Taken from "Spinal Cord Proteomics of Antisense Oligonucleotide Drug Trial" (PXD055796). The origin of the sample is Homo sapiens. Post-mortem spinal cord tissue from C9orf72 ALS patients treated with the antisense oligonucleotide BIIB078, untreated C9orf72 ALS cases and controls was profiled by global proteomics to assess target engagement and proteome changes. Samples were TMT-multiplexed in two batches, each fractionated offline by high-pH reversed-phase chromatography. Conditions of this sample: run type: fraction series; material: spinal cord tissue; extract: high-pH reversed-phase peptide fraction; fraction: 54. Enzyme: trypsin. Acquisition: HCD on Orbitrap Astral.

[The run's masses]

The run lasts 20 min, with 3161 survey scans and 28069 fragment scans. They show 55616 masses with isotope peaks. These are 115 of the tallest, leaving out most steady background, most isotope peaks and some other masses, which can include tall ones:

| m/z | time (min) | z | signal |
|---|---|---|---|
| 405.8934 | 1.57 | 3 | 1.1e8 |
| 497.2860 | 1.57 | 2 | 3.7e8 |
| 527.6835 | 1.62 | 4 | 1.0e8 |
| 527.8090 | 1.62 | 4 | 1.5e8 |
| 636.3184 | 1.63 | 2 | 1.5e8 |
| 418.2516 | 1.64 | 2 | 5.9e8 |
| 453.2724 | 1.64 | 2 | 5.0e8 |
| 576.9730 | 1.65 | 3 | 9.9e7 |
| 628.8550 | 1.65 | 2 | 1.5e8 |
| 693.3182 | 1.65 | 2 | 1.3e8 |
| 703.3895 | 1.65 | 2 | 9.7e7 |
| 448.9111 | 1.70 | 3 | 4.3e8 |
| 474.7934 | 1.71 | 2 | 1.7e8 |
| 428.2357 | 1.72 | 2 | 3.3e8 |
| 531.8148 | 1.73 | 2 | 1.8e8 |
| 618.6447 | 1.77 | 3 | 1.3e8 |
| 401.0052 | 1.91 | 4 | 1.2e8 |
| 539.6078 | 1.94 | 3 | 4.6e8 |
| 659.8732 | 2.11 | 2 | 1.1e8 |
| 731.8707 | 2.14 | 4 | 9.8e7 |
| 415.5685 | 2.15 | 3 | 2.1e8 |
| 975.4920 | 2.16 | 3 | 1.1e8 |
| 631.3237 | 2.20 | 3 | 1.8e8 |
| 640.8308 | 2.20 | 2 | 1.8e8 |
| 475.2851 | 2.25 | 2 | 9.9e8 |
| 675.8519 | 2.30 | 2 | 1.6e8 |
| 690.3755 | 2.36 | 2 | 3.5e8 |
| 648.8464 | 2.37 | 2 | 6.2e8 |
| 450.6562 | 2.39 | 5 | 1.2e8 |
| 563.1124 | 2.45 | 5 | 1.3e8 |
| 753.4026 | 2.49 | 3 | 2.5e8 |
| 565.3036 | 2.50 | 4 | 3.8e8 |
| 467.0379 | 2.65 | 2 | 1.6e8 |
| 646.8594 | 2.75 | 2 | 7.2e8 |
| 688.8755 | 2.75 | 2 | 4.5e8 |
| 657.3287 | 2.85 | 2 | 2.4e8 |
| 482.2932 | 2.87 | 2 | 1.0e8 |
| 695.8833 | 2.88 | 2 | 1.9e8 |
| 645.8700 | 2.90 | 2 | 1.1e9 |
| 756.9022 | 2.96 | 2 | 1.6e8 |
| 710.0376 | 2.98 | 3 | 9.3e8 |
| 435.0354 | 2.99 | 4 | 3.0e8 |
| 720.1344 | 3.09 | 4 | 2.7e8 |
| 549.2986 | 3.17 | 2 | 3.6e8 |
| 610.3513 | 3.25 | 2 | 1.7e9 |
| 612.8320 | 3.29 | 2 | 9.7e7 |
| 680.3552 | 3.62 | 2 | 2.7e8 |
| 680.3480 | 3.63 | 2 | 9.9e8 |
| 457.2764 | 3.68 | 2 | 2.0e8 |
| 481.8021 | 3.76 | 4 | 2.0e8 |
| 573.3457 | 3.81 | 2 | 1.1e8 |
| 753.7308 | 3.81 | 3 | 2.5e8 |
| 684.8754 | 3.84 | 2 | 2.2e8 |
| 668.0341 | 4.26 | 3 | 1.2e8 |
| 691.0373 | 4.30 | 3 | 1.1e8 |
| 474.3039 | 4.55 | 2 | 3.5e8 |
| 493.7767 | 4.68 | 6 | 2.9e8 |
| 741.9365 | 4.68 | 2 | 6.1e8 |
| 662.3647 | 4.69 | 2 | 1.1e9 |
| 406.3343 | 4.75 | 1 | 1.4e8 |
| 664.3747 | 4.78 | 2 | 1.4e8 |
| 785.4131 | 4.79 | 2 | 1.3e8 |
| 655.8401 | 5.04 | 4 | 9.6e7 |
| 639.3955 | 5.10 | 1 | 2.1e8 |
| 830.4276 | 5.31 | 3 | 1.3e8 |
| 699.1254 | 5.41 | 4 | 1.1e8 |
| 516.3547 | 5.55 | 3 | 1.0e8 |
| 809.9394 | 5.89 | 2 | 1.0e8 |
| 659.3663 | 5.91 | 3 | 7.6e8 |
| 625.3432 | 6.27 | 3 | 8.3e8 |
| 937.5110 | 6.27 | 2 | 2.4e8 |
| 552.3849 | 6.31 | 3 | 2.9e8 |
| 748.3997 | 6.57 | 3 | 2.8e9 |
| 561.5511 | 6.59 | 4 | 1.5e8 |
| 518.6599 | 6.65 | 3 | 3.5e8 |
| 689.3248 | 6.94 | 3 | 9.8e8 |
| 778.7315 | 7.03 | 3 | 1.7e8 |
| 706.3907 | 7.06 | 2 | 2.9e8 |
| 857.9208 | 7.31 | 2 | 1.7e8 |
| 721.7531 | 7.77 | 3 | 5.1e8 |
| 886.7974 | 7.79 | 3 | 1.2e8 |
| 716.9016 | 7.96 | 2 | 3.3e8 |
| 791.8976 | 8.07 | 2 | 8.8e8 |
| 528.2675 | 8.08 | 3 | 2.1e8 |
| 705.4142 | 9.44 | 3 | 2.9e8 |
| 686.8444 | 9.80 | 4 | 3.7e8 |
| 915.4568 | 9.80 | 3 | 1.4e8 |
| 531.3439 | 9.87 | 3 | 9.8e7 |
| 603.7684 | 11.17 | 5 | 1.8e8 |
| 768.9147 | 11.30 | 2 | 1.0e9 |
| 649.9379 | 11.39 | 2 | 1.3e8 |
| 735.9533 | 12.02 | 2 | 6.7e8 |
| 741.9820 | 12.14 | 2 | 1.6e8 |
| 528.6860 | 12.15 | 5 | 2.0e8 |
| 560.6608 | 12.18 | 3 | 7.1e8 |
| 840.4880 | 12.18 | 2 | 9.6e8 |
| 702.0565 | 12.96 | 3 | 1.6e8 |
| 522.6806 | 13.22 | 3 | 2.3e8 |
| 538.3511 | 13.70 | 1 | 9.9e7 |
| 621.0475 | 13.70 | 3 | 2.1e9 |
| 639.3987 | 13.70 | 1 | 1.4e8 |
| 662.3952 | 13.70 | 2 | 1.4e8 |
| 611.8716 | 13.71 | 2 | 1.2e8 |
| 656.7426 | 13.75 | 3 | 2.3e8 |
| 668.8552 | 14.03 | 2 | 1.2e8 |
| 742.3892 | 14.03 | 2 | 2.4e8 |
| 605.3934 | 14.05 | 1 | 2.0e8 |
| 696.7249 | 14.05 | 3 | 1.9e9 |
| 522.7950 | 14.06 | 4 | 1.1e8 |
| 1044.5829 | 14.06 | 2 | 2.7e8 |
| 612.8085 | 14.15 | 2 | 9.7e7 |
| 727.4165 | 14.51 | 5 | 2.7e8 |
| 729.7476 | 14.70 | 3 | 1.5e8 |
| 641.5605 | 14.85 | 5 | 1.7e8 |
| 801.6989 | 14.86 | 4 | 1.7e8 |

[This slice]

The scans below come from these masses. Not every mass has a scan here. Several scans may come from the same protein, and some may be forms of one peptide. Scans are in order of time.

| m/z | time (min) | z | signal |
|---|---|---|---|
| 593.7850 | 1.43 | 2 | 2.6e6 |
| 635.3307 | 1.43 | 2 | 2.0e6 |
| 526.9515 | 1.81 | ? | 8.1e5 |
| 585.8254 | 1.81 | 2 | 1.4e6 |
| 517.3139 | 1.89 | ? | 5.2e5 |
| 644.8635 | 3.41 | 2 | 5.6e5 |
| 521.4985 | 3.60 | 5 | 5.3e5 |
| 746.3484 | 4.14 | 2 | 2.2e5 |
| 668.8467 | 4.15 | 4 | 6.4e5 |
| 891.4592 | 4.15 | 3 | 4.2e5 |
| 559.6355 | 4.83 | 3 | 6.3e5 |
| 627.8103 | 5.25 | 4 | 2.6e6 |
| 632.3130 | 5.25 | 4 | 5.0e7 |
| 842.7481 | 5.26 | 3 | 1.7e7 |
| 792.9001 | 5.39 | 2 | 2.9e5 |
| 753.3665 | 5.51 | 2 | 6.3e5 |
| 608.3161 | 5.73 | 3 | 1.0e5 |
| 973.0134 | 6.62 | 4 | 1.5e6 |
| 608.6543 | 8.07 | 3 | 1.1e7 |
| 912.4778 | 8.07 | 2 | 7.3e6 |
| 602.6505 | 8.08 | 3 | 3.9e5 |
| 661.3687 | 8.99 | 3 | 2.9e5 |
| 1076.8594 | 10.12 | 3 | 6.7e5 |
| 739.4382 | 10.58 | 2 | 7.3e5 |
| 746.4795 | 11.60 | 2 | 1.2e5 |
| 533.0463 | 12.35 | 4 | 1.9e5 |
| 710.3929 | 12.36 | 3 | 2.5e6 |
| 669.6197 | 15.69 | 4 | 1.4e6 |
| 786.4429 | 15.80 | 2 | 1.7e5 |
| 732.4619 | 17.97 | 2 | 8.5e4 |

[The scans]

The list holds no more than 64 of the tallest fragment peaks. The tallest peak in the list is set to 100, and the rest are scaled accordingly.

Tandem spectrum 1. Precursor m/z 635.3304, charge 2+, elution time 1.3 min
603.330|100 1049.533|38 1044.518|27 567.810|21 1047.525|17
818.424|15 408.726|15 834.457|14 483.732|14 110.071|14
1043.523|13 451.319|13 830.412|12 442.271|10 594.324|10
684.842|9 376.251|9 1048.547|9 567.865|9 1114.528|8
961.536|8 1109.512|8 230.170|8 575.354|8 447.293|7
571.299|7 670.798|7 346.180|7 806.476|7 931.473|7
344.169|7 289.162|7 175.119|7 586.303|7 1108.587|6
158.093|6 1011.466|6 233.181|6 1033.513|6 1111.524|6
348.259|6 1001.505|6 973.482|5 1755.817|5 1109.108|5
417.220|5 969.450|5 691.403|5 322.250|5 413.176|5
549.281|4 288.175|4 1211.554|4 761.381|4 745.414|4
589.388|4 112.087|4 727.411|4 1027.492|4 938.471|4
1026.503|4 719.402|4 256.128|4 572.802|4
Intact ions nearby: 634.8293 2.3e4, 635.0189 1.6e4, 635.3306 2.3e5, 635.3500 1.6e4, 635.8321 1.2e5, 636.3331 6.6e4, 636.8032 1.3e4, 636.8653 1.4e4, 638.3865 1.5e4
Rank 1: [+304.2071]-AAQSTAM[+15.9949]NR (90%)
Explained peaks: 112.087 (imm. R-17); 158.093 (y1-17); 175.119 (y1); 289.162 (y2); 348.259 (a1); 376.251 (b1); 447.293 (b2); 575.354 (b3); 603.330 (precursor-64^2); 745.414 (b5-18); 830.412 (y8-64); 834.457 (b6)

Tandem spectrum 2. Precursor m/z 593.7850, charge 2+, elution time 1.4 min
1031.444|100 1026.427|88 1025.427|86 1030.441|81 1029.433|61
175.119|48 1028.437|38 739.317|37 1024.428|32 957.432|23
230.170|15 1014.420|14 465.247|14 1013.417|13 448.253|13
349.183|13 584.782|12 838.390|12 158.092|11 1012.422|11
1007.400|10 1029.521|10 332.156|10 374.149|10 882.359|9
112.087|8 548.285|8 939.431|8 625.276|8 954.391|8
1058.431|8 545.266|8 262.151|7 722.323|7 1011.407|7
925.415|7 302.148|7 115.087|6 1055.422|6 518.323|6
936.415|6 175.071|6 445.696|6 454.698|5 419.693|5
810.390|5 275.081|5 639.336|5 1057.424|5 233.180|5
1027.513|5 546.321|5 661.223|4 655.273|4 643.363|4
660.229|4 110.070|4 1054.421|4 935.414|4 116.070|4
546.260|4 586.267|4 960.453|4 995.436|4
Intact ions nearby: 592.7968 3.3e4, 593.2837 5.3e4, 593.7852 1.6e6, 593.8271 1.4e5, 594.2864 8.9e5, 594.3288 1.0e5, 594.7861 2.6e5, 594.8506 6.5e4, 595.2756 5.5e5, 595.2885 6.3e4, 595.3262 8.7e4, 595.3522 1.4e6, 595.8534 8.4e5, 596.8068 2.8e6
Rank 1: [+304.2071]-C[+57.0215]C[+57.0215]NVSSR (99%)
Explained peaks: 112.087 (imm. R-17); 158.092 (y1-17); 175.119 (y1); 262.151 (y2); 332.156 (y3-17); 349.183 (y3); 374.149 (internal-C[+57.0215]NV); 448.253 (y4); 465.247 (b1); 545.266 (y5-17); 584.782 (precursor-18^2); 625.276 (b2); 722.323 (y6); 739.317 (b3); 810.390 (a4); 838.390 (b4); 925.415 (b5); 995.436 (b6-17)

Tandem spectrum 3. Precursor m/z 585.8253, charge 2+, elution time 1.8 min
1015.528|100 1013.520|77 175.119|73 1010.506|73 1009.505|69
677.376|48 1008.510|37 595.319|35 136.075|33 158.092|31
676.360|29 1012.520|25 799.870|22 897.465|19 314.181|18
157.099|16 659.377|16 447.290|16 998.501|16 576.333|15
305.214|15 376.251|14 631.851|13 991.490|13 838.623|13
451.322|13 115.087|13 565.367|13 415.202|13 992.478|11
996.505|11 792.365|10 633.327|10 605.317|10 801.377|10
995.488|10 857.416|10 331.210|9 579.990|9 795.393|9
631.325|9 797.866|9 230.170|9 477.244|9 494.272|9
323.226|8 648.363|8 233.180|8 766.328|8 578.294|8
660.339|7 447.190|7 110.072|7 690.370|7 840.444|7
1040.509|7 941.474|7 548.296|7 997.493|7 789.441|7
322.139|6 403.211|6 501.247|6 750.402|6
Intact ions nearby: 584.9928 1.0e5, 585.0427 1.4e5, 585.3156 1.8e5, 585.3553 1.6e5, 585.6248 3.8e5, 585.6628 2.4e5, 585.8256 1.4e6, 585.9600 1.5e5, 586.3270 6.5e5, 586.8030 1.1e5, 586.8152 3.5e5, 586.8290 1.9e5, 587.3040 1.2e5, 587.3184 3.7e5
Rank 1: [+304.2071]-AAETYGVR (99%)
Explained peaks: 136.075 (imm. Y); 158.092 (y1-17); 175.119 (y1); 305.214 (intact tag); 314.181 (y3-17); 322.139 (internal-TYG); 331.210 (y3); 376.251 (b1); 447.290 (b2); 477.244 (y4-17); 494.272 (y4); 576.333 (b3); 578.294 (y5-17); 595.319 (y5); 659.377 (b4-18); 677.376 (b4); 795.393 (y7); 840.444 (b5); 897.465 (b6)

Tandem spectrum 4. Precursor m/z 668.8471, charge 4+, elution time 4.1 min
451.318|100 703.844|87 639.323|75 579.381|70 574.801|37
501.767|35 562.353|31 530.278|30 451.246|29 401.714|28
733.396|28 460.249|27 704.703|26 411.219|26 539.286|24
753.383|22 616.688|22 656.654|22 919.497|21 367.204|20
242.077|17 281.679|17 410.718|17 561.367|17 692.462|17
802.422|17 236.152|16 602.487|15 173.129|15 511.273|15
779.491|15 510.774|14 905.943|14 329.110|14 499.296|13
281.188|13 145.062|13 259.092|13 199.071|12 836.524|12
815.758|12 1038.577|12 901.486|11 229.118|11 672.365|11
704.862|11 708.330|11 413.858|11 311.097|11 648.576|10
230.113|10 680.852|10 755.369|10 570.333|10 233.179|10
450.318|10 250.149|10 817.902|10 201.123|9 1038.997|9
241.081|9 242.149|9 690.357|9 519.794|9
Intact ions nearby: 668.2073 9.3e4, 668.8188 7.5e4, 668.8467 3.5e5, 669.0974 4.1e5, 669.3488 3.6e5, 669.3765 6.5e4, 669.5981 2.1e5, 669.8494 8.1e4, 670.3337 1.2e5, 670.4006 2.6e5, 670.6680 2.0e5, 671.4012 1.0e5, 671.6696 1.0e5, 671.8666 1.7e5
Rank 1: [+304.2071]-GHAYSVTGAEEVESN[+0.9840]GSLQK[+304.2071] (90%)
Explained peaks: 145.062 (internal-GS); 173.129 (internal-VT-28); 201.123 (internal-VT); 229.118 (internal-EV); 230.113 (internal-TGA); 241.081 (internal-EE-18); 242.149 (internal-LQ); 250.149 (b2^2); 259.092 (internal-EE); 281.679 (y2-17^2); 367.204 (b4^2); 401.714 (b5-18^2); 410.718 (b5^2); 451.246 (b6-18^2); 451.318 (y1); 460.249 (b6^2); 499.296 (b2); 501.767 (b7-18^2); 510.774 (b7^2); 511.273 (y7-17^2); 519.794 (y7^2); 530.278 (b8-18^2); 539.286 (b8^2); 561.367 (y2-18); 562.353 (y2-17); 570.333 (b3); 574.801 (b9^2); 579.381 (y2); 639.323 (b10^2); 692.462 (y3); 703.844 (b11^2); 733.396 (b4); 753.383 (b12^2); 779.491 (y4); 802.422 (b5-18); 817.902 (b13^2); 836.524 (y5); 901.486 (b6-18); 919.497 (b6); 1038.577 (y7); 1038.997 (b18-17^2)

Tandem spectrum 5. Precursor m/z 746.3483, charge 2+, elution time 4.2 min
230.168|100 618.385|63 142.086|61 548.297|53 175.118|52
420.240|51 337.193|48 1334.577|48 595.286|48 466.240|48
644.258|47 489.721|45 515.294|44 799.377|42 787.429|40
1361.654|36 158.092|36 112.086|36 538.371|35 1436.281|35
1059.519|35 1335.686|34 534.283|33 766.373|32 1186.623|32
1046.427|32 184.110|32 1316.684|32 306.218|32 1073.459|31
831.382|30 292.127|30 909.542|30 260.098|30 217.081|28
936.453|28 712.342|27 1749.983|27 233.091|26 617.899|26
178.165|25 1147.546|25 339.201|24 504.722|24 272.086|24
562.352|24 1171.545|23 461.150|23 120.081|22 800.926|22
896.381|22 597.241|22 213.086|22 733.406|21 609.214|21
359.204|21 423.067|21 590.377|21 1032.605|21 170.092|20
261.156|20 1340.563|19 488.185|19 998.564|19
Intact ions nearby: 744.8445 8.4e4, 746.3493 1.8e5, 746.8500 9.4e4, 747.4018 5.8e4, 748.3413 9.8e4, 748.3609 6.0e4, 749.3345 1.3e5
Rank 1: [+304.2071]-DQMSMEGFSR (99%)
Explained peaks: 112.086 (imm. R-17); 120.081 (imm. F); 158.092 (y1-17); 175.118 (y1); 420.240 (b1); 466.240 (y4); 548.297 (b2); 595.286 (y5); 766.373 (b4)

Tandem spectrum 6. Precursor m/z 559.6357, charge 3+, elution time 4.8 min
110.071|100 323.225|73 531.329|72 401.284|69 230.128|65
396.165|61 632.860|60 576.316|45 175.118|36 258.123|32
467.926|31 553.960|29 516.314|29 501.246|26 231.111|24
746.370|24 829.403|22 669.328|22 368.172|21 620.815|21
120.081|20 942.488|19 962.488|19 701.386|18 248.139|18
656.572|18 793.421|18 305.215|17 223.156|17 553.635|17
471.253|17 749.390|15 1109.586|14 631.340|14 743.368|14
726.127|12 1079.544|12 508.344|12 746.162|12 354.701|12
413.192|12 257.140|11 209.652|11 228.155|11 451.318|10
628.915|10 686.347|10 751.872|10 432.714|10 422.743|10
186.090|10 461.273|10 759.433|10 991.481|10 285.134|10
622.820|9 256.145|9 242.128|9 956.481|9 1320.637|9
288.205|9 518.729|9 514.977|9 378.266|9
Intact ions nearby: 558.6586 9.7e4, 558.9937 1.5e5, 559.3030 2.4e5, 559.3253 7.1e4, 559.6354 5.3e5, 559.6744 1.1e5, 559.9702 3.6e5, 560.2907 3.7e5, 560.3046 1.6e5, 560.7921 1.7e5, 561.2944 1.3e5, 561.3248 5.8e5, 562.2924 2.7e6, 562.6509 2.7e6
Rank 1: [+304.2071]-QFHLTDDDLLR (85%)
Explained peaks: 110.071 (imm. H); 120.081 (imm. F); 175.118 (y1); 288.205 (y2); 305.215 (intact tag); 401.284 (y3); 516.314 (y4); 553.635 (precursor-18^3); 553.960 (precursor-17^3); 622.820 (y10^2); 631.340 (y5); 686.347 (b9-18^2); 743.368 (b10-17^2); 746.370 (y6); 829.403 (y7-18); 942.488 (y8-18); 1079.544 (y9-18)

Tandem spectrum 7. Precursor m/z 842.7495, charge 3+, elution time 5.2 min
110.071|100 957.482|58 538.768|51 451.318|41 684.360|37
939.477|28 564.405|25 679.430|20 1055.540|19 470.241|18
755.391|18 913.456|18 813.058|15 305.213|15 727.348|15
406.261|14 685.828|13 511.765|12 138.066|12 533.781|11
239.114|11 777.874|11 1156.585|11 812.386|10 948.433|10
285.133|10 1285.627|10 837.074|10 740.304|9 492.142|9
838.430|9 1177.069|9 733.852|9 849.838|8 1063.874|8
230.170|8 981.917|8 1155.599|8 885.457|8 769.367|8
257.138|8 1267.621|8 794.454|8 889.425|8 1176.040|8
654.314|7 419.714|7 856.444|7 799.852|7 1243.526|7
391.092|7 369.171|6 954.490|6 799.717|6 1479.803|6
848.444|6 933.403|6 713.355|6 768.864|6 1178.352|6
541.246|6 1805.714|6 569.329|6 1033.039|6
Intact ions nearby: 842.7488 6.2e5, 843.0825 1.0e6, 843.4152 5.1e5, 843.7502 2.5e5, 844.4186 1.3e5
Rank 1: [+304.2071]-TYDATTHFETTC[+57.0215]DDIK[+304.2071] (99%)
Explained peaks: 110.071 (imm. H); 239.114 (internal-TH); 257.138 (internal-HF-28); 285.133 (internal-HF); 305.213 (intact tag); 391.092 (internal-C[+57.0215]DD); 406.261 (b1); 451.318 (y1); 492.142 (internal-TC[+57.0215]DD); 538.768 (b7-18^2); 564.405 (y2); 569.329 (b2); 679.430 (y3); 684.360 (b3); 685.828 (b9^2); 727.348 (b10-18^2); 755.391 (b4); 777.874 (b11-18^2); 794.454 (y4); 837.074 (precursor-17^3); 838.430 (b5-18); 856.444 (b5); 939.477 (b6-18); 954.490 (y5); 957.482 (b6); 981.917 (b14^2); 1055.540 (y6); 1156.585 (y7); 1267.621 (y8-18); 1285.627 (y8)

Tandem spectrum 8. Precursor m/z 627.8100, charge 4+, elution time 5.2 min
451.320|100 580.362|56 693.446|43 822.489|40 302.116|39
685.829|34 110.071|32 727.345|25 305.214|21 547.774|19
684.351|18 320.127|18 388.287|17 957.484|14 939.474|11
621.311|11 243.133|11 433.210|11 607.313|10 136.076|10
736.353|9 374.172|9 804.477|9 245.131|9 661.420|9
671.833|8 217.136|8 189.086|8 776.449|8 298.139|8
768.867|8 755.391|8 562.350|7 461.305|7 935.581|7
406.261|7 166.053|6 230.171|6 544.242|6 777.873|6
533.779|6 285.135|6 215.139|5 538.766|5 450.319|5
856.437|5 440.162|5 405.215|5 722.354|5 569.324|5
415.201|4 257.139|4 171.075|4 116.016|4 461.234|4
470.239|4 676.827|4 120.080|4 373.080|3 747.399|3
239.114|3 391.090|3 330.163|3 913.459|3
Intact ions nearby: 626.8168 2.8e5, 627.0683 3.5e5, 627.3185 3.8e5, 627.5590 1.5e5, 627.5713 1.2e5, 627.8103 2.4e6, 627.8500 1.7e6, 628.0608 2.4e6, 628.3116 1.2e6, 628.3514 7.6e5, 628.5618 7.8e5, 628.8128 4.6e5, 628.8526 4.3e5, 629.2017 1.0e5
Relative to scan 7, this peptide measures about 18.02 Da lighter. Shared peaks include that scan's b1, b2, b3, b4, b5, b6, b9^2 and y1. Shifted by that mass: that scan's y3 to 661.420, y4 to 776.449.
Rank 1: [+304.2071]-TYDATTHFETTC[+57.0215]DD[-18.0106]IK[+304.2071] (65%); alternatively [+304.2071]-TYDATTHFET[-18.0106]TC[+57.0215]DDIK[+304.2071] (10%); alternatively [+304.2071]-TYDATTHFETT[-18.0106]C[+57.0215]DDIK[+304.2071] (10%); alternatively [+304.2071]-TYDATTHFETTC[+57.0215]D[-18.0106]DIK[+304.2071] (5%)
Explained peaks for the leading candidate: 110.071 (imm. H); 120.080 (imm. F); 136.076 (imm. Y); 239.114 (internal-TH); 257.139 (internal-HF-28); 285.135 (internal-HF); 305.214 (intact tag); 373.080 (internal-C[+57.0215]DD[-18.0106]); 406.261 (b1); 451.320 (y1); 538.766 (b7-18^2); 547.774 (b7^2); 569.324 (b2); 621.311 (b8^2); 661.420 (y3); 676.827 (b9-18^2); 684.351 (b3); 685.829 (b9^2); 727.345 (b10-18^2); 736.353 (b10^2); 755.391 (b4); 776.449 (y4); 777.873 (b11-18^2); 856.437 (b5); 939.474 (b6-18); 957.484 (b6)

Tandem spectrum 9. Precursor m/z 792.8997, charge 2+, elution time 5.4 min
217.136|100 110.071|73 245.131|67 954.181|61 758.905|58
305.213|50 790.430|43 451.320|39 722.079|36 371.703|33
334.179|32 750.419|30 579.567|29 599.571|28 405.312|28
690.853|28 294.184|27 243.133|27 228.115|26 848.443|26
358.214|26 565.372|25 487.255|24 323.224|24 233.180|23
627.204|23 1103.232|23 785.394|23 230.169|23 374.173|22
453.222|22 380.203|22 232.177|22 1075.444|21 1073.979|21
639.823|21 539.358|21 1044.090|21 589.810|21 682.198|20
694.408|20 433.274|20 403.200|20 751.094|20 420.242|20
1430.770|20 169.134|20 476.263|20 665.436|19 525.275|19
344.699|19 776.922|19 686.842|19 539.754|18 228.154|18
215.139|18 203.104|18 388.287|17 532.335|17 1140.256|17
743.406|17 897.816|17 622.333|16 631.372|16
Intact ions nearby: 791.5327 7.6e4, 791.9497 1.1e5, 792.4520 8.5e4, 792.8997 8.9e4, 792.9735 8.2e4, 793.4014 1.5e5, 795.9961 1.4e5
Rank 1: LMIEMDGTENK[+304.2071] (80%)
Explained peaks: 217.136 (a2); 245.131 (b2); 305.213 (intact tag); 358.214 (b3); 451.320 (y1); 487.255 (b4); 565.372 (y2); 694.408 (y3)

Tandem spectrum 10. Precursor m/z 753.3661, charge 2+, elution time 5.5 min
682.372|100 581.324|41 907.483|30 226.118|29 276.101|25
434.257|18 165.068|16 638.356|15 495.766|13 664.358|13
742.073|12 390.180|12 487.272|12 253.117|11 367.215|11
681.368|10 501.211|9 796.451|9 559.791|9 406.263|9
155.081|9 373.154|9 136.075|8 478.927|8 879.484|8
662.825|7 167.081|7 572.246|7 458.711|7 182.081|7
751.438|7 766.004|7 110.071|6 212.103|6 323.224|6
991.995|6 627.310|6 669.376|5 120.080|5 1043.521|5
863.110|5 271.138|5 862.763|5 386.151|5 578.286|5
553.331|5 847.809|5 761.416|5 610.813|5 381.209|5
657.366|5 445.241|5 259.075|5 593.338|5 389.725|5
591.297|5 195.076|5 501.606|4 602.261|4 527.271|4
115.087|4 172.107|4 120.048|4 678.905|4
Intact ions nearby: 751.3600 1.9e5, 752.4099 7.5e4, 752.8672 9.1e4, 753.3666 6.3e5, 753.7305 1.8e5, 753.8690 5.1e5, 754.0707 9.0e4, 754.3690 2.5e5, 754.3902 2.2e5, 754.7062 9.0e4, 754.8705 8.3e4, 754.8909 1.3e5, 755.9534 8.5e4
Rank 1: [+304.2071]-EFTPQM[+15.9949]QAAY (99%)
Explained peaks: 120.080 (imm. F); 136.075 (imm. Y); 182.081 (y1); 253.117 (y2); 271.138 (internal-QAA); 373.154 (internal-PQM[+15.9949]); 406.263 (a1); 434.257 (b1); 501.211 (internal-PQM[+15.9949]Q); 553.331 (a2); 572.246 (internal-PQM[+15.9949]QA); 581.324 (b2); 664.358 (b3-18); 682.372 (b3); 761.416 (b4-18); 879.484 (a5); 907.483 (b5)

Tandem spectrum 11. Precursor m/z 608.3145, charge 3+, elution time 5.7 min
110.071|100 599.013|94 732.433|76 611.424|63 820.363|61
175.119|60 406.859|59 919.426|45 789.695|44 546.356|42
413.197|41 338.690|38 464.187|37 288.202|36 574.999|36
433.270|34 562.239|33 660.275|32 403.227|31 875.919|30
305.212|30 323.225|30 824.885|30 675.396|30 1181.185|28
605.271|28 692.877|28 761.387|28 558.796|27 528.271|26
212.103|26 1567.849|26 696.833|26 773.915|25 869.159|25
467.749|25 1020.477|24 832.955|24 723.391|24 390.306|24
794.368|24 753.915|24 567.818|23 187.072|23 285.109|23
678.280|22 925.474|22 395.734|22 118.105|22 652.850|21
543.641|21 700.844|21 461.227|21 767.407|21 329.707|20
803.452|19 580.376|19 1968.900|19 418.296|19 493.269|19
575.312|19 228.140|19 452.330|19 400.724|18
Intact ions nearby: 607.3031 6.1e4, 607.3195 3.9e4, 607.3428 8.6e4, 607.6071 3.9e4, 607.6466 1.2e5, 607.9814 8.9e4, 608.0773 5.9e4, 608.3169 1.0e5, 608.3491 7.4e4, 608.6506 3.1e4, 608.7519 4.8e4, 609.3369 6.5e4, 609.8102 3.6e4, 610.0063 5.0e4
Rank 1: [+304.2071]-LAGEGATVAAC[+57.0215]DLDR (98%)
Explained peaks: 175.119 (y1); 305.212 (intact tag); 390.306 (a1); 403.227 (y3); 418.296 (b1); 546.356 (b3); 660.275 (y5-18); 675.396 (b4); 678.280 (y5); 803.452 (b6); 820.363 (y7); 919.426 (y8); 1020.477 (y9)

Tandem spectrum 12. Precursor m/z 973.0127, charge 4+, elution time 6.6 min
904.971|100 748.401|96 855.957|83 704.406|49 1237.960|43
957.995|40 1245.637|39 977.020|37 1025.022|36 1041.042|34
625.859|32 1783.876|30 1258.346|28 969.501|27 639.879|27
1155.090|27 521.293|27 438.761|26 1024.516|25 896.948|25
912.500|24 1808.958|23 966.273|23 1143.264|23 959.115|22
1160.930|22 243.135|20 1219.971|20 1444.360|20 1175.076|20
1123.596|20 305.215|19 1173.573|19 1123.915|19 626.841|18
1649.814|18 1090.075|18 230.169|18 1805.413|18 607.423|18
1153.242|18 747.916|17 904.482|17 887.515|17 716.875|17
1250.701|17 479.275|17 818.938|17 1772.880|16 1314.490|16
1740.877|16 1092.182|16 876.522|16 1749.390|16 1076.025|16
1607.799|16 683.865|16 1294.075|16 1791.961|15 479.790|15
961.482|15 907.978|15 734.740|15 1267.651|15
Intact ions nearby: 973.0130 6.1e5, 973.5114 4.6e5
Rank 1: [+304.2071]-SEPVK[+304.2071]EESSELEQPFAQDTSSVGPDRK[+304.2071] (90%)
Explained peaks: 243.135 (internal-EL); 305.215 (intact tag); 438.761 (y5^2); 479.790 (y6-17^2); 521.293 (b2); 607.423 (y2); 625.859 (y9^2); 639.879 (b6^2); 704.406 (b7^2); 747.916 (b8^2); 855.957 (b10^2); 876.522 (y5); 887.515 (internal-PVK[+304.2071]EE); 904.971 (y14^2); 912.500 (b11^2); 977.020 (b12^2); 1024.516 (y16-18^2); 1025.022 (y16-17^2); 1041.042 (b13^2); 1090.075 (y17^2); 1123.596 (y25^3); 1250.701 (y9); 1740.877 (y26-17^2); 1749.390 (y26^2); 1808.958 (y14)

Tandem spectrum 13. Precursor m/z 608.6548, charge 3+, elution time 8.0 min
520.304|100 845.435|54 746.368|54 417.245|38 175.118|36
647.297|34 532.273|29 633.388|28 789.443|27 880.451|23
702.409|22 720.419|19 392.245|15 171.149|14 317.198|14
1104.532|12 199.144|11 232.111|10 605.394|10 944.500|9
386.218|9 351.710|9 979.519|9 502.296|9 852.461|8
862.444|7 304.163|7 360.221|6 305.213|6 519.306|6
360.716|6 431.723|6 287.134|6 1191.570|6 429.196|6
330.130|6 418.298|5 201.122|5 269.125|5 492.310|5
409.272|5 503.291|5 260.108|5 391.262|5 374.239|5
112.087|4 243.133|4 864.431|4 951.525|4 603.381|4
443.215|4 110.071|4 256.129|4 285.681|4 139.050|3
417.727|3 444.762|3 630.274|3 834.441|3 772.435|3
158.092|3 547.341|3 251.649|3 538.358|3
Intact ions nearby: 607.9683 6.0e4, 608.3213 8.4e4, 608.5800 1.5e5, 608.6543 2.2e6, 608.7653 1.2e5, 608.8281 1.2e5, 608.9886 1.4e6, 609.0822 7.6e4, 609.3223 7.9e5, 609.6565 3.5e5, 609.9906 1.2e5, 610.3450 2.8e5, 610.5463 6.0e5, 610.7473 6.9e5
Rank 1: [+304.2071]-SQLSC[+57.0215]VVVDDIER (99%)
Explained peaks: 112.087 (imm. R-17); 158.092 (y1-17); 171.149 (internal-VV-28); 175.118 (y1); 199.144 (internal-VV); 201.122 (internal-LS); 232.111 (internal-C[+57.0215]V-28); 243.133 (internal-IE); 260.108 (internal-C[+57.0215]V); 287.134 (y2-17); 304.163 (y2); 305.213 (intact tag); 330.130 (internal-VDD); 392.245 (b1); 417.245 (y3); 429.196 (internal-VVDD); 443.215 (internal-VDDI); 492.310 (a2); 502.296 (b2-18); 520.304 (b2); 532.273 (y4); 605.394 (a3); 630.274 (y5-17); 633.388 (b3); 647.297 (y5); 702.409 (b4-18); 720.419 (b4); 746.368 (y6); 845.435 (y7); 852.461 (a5); 862.444 (b5-18); 880.451 (b5); 944.500 (y8); 951.525 (a6); 979.519 (b6); 1104.532 (y9); 1191.570 (y10)

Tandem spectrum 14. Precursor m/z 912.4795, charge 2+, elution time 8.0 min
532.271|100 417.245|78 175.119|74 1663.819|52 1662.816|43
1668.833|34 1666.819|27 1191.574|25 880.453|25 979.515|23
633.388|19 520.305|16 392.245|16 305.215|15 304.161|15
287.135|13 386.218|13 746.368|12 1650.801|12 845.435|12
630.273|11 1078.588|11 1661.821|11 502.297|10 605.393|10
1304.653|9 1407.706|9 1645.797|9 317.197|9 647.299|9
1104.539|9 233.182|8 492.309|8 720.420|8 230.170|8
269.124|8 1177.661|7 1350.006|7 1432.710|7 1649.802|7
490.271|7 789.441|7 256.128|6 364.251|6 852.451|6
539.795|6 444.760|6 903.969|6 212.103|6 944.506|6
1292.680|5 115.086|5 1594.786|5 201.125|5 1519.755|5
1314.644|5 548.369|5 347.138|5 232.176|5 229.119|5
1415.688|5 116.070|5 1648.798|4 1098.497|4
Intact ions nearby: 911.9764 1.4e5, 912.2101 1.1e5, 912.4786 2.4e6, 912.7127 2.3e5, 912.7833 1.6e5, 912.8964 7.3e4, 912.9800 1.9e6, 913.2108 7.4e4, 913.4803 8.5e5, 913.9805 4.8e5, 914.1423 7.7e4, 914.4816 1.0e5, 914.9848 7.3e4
Same neutral mass as scan 13, at another charge and at about the same time. Recurring here: that scan's y3, y4, y5, y6, y7, y8, y9 and y10.
Rank 1: [+304.2071]-SQLSC[+57.0215]VVVDDIER (99%)
Explained peaks: 175.119 (y1); 201.125 (internal-LS); 229.119 (internal-DI); 287.135 (y2-17); 304.161 (y2); 305.215 (intact tag); 347.138 (internal-SC[+57.0215]V); 364.251 (a1); 392.245 (b1); 417.245 (y3); 492.309 (a2); 502.297 (b2-18); 520.305 (b2); 532.271 (y4); 605.393 (a3); 630.273 (y5-17); 633.388 (b3); 647.299 (y5); 720.420 (b4); 746.368 (y6); 845.435 (y7); 852.451 (a5); 880.453 (b5); 903.969 (precursor-17^2); 944.506 (y8); 979.515 (b6); 1078.588 (b7); 1104.539 (y9); 1177.661 (b8); 1191.574 (y10); 1292.680 (b9); 1304.653 (y11); 1407.706 (b10); 1415.688 (y12-17); 1432.710 (y12)

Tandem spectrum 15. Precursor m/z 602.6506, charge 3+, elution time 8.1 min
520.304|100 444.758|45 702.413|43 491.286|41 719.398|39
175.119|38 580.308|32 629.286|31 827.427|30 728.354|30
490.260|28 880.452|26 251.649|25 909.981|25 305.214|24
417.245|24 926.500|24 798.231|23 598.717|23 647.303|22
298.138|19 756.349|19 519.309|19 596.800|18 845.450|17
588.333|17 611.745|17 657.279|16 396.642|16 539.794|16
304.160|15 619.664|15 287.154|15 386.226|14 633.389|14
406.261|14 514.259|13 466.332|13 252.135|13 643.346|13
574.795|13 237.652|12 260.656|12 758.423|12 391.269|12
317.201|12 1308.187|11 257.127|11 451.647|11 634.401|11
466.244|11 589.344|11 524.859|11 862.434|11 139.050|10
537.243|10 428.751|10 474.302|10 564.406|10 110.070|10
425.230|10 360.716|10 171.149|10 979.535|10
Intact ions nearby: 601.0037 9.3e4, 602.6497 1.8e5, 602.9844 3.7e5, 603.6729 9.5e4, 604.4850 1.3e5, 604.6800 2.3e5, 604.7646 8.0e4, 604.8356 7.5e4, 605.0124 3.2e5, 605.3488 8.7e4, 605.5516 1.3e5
Compared with scan 13, this peptide measures about 18.01 Da lighter. The peaks in common include that scan's b2, b3, b5, b6, y1, y2 and y3. Moved by the same mass: that scan's y4 to 514.259, y5 to 629.286, y6 to 728.354, y7 to 827.427, y8 to 926.500.
Rank 1: [+304.2071]-SQLSC[+57.0215]VVVDD[-18.0106]IER (85%)
Explained peaks: 175.119 (y1); 304.160 (y2); 305.214 (intact tag); 417.245 (y3); 514.259 (y4); 520.304 (b2); 629.286 (y5); 633.389 (b3); 702.413 (b4-18); 728.354 (y6); 827.427 (y7); 862.434 (b5-18); 880.452 (b5); 926.500 (y8); 979.535 (b6)

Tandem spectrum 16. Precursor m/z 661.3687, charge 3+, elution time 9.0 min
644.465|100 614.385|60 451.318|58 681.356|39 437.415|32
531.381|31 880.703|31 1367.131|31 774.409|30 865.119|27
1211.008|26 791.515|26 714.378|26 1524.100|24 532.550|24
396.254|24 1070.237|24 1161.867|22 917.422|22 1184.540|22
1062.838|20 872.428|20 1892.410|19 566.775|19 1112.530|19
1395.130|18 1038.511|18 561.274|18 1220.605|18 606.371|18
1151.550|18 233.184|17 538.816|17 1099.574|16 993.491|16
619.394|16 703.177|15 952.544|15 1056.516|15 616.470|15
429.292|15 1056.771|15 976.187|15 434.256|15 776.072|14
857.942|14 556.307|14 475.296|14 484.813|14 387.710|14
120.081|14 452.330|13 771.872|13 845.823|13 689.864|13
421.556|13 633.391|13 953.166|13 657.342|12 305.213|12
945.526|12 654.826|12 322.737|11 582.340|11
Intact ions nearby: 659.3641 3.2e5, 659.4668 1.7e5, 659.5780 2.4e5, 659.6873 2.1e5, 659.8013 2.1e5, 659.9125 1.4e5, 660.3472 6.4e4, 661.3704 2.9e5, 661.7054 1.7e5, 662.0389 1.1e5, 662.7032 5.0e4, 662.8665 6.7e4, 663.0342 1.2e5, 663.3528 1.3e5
Rank 1: [+304.2071]-LLLM[+15.9949]ASTSAC[+57.0215]YK[+304.2071] (99%)
Explained peaks: 305.213 (intact tag); 387.710 (y3^2); 451.318 (y1); 531.381 (b2); 614.385 (y2); 616.470 (a3); 644.465 (b3); 774.409 (y3)

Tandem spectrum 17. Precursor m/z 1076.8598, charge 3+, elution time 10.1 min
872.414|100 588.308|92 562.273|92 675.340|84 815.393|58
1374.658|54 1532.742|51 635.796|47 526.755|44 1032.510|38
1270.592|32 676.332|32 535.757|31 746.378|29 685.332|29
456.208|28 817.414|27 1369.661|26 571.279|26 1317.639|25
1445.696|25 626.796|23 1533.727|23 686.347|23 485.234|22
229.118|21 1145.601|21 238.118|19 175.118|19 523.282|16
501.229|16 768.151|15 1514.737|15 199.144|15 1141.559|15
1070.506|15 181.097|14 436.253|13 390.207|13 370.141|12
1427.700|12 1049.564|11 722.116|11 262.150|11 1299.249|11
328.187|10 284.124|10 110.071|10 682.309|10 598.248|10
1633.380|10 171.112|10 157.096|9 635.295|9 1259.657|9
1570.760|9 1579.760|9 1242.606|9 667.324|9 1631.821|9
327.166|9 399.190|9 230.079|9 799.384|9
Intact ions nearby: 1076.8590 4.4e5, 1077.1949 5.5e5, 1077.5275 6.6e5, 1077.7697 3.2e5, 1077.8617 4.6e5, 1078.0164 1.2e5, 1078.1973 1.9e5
Rank 1: [+304.2071]-MSYEGPTAEVVEVSAGGDLSQAASPTGASR (99%)
Explained peaks: 175.118 (y1); 199.144 (internal-VV); 229.118 (internal-EV); 230.079 (internal-GGD); 262.150 (y2); 284.124 (internal-EGP); 327.166 (internal-GPTA); 328.187 (internal-EVV); 390.207 (y4); 399.190 (internal-PTAE); 436.253 (b1); 523.282 (b2); 571.279 (y6-17); 588.308 (y6); 675.340 (y7); 686.347 (b3); 746.378 (y8); 815.393 (b4); 817.414 (y9); 872.414 (b5); 1032.510 (y11); 1070.506 (b7); 1141.559 (b8); 1145.601 (y12); 1242.606 (y13-18); 1270.592 (b9); 1317.639 (y14); 1369.661 (b10); 1374.658 (y15); 1427.700 (y16-18); 1445.696 (y16); 1532.742 (y17); 1579.760 (b12-18)

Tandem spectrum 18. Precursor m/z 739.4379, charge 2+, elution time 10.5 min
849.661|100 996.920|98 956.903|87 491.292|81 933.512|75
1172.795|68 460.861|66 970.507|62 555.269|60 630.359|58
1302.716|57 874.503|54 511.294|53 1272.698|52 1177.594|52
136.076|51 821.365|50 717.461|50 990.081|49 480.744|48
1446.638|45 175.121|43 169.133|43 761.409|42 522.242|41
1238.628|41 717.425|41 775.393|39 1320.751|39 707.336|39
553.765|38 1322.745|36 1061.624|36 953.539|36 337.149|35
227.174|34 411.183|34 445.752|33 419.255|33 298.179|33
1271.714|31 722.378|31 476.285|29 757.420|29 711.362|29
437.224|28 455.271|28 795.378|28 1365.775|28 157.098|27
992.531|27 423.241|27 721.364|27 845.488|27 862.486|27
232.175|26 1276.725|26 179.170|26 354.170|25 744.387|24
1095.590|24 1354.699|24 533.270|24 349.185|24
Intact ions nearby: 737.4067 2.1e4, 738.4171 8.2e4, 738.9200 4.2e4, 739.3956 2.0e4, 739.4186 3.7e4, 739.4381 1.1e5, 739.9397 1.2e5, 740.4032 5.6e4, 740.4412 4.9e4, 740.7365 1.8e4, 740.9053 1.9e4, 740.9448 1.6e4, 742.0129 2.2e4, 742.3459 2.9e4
Rank 1: [+304.2071]-WLLSPSTTLR (90%)
Explained peaks: 175.121 (y1); 491.292 (b1); 717.461 (b3); 744.387 (y7-17); 761.409 (y7); 874.503 (y8)

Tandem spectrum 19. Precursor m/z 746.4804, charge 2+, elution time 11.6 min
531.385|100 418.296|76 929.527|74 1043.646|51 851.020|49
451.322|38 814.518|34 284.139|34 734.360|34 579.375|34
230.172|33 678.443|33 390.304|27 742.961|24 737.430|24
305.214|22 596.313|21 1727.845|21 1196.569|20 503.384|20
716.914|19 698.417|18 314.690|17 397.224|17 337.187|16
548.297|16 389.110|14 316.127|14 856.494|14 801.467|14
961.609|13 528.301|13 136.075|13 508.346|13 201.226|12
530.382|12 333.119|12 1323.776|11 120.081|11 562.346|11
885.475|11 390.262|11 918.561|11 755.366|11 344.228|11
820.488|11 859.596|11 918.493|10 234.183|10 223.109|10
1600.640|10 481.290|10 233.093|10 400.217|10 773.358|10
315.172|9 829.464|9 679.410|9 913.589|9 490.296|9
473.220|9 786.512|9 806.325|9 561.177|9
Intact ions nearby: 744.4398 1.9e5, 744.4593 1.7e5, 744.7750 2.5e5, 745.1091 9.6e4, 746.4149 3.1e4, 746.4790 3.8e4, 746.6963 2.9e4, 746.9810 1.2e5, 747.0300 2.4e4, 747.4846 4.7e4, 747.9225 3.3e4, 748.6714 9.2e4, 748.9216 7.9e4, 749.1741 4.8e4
Rank 1: [+304.2071]-LIPWVQK[+304.2071] (40%)
Explained peaks: 305.214 (intact tag); 390.304 (a1); 397.224 (internal-IPW); 418.296 (b1); 451.322 (y1); 481.290 (y5^2); 503.384 (a2); 531.385 (b2); 562.346 (y2-17); 579.375 (y2); 678.443 (y3); 814.518 (b4); 913.589 (b5)

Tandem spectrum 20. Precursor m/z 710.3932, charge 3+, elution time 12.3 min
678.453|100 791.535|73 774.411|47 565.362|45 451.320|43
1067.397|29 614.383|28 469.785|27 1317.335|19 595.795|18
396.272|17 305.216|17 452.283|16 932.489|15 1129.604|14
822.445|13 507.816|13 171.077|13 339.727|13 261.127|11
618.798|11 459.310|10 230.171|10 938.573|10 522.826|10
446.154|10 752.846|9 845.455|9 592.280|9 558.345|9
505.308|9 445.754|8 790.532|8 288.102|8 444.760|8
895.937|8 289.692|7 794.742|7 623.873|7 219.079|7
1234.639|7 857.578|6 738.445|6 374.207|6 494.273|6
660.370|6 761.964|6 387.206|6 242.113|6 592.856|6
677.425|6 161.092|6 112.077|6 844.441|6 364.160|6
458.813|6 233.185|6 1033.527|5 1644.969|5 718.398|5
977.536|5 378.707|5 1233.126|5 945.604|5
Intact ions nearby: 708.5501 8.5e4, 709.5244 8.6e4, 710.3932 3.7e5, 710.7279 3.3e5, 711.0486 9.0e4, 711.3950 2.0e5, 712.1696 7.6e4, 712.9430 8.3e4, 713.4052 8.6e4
Compared with scan 16, this peptide measures about 147.07 Da heavier. Shared peaks include scan 16's y1, y2 and y3. Moved by the same mass: scan 16's b2 to 678.453 (b3 here), b3 to 791.535 (b4 here).
Rank 1: [+304.2071]-FLLLM[+15.9949]ASTSAC[+57.0215]YK[+304.2071] (99%)
Explained peaks: 219.079 (internal-M[+15.9949]A); 261.127 (internal-LM[+15.9949]); 305.216 (intact tag); 451.320 (y1); 452.283 (b1); 565.362 (b2); 614.383 (y2); 678.453 (b3); 774.411 (y3); 791.535 (b4); 845.455 (y4); 932.489 (y5); 938.573 (b5); 945.604 (b6-64); 1033.527 (y6)

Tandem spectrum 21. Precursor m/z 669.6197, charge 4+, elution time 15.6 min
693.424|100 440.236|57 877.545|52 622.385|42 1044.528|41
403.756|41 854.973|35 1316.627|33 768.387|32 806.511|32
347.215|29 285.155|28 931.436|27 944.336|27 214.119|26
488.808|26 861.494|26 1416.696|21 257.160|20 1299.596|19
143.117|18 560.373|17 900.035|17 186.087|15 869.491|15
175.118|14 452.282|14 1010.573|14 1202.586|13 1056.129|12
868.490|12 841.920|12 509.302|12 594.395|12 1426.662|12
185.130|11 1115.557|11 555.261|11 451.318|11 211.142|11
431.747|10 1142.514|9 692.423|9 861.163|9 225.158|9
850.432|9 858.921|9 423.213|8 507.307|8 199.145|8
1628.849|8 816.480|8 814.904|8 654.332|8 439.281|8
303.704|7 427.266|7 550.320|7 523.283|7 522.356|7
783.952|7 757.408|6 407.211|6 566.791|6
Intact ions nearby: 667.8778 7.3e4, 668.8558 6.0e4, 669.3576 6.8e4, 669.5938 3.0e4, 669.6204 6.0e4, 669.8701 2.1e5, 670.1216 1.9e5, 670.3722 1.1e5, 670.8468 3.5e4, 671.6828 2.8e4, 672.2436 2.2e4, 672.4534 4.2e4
Rank 1: [+304.2071]-FGLALAVAGGVVNSALYNVDAGHR (99%)
Explained peaks: 175.118 (y1); 185.130 (internal-LA); 186.087 (internal-AGG); 199.145 (internal-VV); 214.119 (internal-VN); 285.155 (internal-VAGG); 423.213 (y4-17); 440.236 (y4); 452.282 (b1); 509.302 (b2); 555.261 (y5); 594.395 (a3); 622.385 (b3); 654.332 (y6); 693.424 (b4); 806.511 (b5); 814.904 (y16^2); 841.920 (y17-17^2); 850.432 (y17^2); 877.545 (b6); 931.436 (y8); 1044.528 (y9); 1115.557 (y10); 1202.586 (y11); 1299.596 (y12-17); 1316.627 (y12)

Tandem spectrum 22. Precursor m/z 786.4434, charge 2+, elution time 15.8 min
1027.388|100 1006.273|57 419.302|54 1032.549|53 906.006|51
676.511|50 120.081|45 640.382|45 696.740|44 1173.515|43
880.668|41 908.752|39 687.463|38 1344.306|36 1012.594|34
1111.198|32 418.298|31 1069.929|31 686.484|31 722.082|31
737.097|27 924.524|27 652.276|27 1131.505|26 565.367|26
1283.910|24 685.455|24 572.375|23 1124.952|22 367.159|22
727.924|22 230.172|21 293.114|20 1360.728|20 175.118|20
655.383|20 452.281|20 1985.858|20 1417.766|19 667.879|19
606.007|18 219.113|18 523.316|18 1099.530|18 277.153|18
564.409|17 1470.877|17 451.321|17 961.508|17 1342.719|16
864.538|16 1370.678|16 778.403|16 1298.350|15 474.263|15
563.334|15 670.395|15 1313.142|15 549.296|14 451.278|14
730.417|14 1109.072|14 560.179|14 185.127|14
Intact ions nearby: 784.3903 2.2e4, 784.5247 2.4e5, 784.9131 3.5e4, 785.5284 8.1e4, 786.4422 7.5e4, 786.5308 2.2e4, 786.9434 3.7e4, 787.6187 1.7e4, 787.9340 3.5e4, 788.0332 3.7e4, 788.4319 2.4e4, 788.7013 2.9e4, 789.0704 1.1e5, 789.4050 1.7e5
Rank 1: [+304.2071]-FIMDLVSSLSR (60%)
Explained peaks: 120.081 (imm. F); 175.118 (y1); 452.281 (b1); 549.296 (y5); 565.367 (b2); 924.524 (b5)

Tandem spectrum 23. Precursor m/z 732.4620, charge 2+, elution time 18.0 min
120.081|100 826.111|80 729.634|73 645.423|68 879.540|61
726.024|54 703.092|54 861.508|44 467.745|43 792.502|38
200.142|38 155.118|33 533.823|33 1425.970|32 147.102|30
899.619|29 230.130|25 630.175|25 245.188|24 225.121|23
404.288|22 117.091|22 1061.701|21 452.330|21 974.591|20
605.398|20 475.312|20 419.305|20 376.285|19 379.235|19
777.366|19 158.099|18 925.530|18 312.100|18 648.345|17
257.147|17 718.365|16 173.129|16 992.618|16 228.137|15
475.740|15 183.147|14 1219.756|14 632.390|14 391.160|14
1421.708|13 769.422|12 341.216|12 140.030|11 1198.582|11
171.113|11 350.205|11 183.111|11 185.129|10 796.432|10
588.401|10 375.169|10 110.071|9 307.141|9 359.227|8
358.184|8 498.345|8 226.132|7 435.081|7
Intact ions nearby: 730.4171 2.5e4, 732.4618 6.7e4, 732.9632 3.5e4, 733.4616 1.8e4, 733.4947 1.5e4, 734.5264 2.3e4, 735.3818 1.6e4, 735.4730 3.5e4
Rank 1: [+304.2071]-VIAGFSLLNLL (99%)
Explained peaks: 120.081 (imm. F); 245.188 (y2); 359.227 (y3); 376.285 (a1); 404.288 (b1); 588.401 (b3); 645.423 (b4); 792.502 (b5); 861.508 (b6-18); 879.540 (b6); 974.591 (b7-18); 992.618 (b7); 1219.756 (b9)

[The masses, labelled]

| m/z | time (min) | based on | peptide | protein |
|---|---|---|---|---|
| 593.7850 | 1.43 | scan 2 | [+304.2071]-C[+57.0215]C[+57.0215]NVSSR | USP9X |
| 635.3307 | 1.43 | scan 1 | [+304.2071]-AAQSTAM[+15.9949]NR | NSF |
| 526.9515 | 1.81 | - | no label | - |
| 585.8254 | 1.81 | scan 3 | [+304.2071]-AAETYGVR | TAGLN3 |
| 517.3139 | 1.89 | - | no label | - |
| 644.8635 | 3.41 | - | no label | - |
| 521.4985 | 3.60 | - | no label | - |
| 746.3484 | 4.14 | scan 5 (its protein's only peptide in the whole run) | [+304.2071]-DQMSMEGFSR | PLCB3 (rests on one peptide) |
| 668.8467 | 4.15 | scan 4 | [+304.2071]-GHAYSVTGAEEVESN[+0.9840]GSLQK[+304.2071] | CAPN2 |
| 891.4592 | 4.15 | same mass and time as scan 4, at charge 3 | [+304.2071]-GHAYSVTGAEEVESN[+0.9840]GSLQK[+304.2071] | CAPN2 |
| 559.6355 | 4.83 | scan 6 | [+304.2071]-QFHLTDDDLLR | GBE1 |
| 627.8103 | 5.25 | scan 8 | [+304.2071]-TYDATTHFETTC[+57.0215]DD[-18.0106]IK[+304.2071] (site uncertain) | GDI2 |
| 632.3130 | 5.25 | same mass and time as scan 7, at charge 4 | [+304.2071]-TYDATTHFETTC[+57.0215]DDIK[+304.2071] | GDI2 |
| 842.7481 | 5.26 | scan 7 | [+304.2071]-TYDATTHFETTC[+57.0215]DDIK[+304.2071] | GDI2 |
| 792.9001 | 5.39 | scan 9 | LMIEMDGTENK[+304.2071] (uncertain) | ENO1, if the peptide is right |
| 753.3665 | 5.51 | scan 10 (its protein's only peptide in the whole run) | [+304.2071]-EFTPQM[+15.9949]QAAY | HBD (or a close relative) (rests on one peptide) |
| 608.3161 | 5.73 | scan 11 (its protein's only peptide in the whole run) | [+304.2071]-LAGEGATVAAC[+57.0215]DLDR | HSD17B8 (rests on one peptide) |
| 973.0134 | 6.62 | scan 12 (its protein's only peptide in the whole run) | [+304.2071]-SEPVK[+304.2071]EESSELEQPFAQDTSSVGPDRK[+304.2071] | SAFB (or a close relative) (rests on one peptide) |
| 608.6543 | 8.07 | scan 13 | [+304.2071]-SQLSC[+57.0215]VVVDDIER | NSF |
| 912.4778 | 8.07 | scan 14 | [+304.2071]-SQLSC[+57.0215]VVVDDIER | NSF |
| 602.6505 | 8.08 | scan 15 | [+304.2071]-SQLSC[+57.0215]VVVDD[-18.0106]IER | NSF |
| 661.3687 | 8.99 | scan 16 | [+304.2071]-LLLM[+15.9949]ASTSAC[+57.0215]YK[+304.2071] | PADI2 |
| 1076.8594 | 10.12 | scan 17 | [+304.2071]-MSYEGPTAEVVEVSAGGDLSQAASPTGASR | SYNM |
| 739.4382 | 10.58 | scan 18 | [+304.2071]-WLLSPSTTLR | PADI2 |
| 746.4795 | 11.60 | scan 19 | [+304.2071]-LIPWVQK[+304.2071] (only a guess) | PHB1 (or a close relative), if the peptide is right |
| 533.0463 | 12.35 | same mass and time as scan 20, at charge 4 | [+304.2071]-FLLLM[+15.9949]ASTSAC[+57.0215]YK[+304.2071] | PADI2 |
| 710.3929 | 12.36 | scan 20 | [+304.2071]-FLLLM[+15.9949]ASTSAC[+57.0215]YK[+304.2071] | PADI2 |
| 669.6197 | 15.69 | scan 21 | [+304.2071]-FGLALAVAGGVVNSALYNVDAGHR | PHB1 |
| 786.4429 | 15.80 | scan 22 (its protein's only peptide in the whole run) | [+304.2071]-FIMDLVSSLSR (uncertain) | MME, if the peptide is right (rests on one peptide) |
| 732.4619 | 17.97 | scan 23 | [+304.2071]-VIAGFSLLNLL | VAT1L |

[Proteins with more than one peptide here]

- Scans 1, 13, 14 and 15: 2 peptides of Vesicle-fusing ATPase (NSF, P46459). These scans cover residues 447-455 and 595-607 of its 744 residues.
- Scans 16, 18 and 20: 3 peptides of Protein-arginine deiminase type-2 (PADI2, Q9Y2J8). These scans cover residues 69-78 and 487-499 of its 665 residues.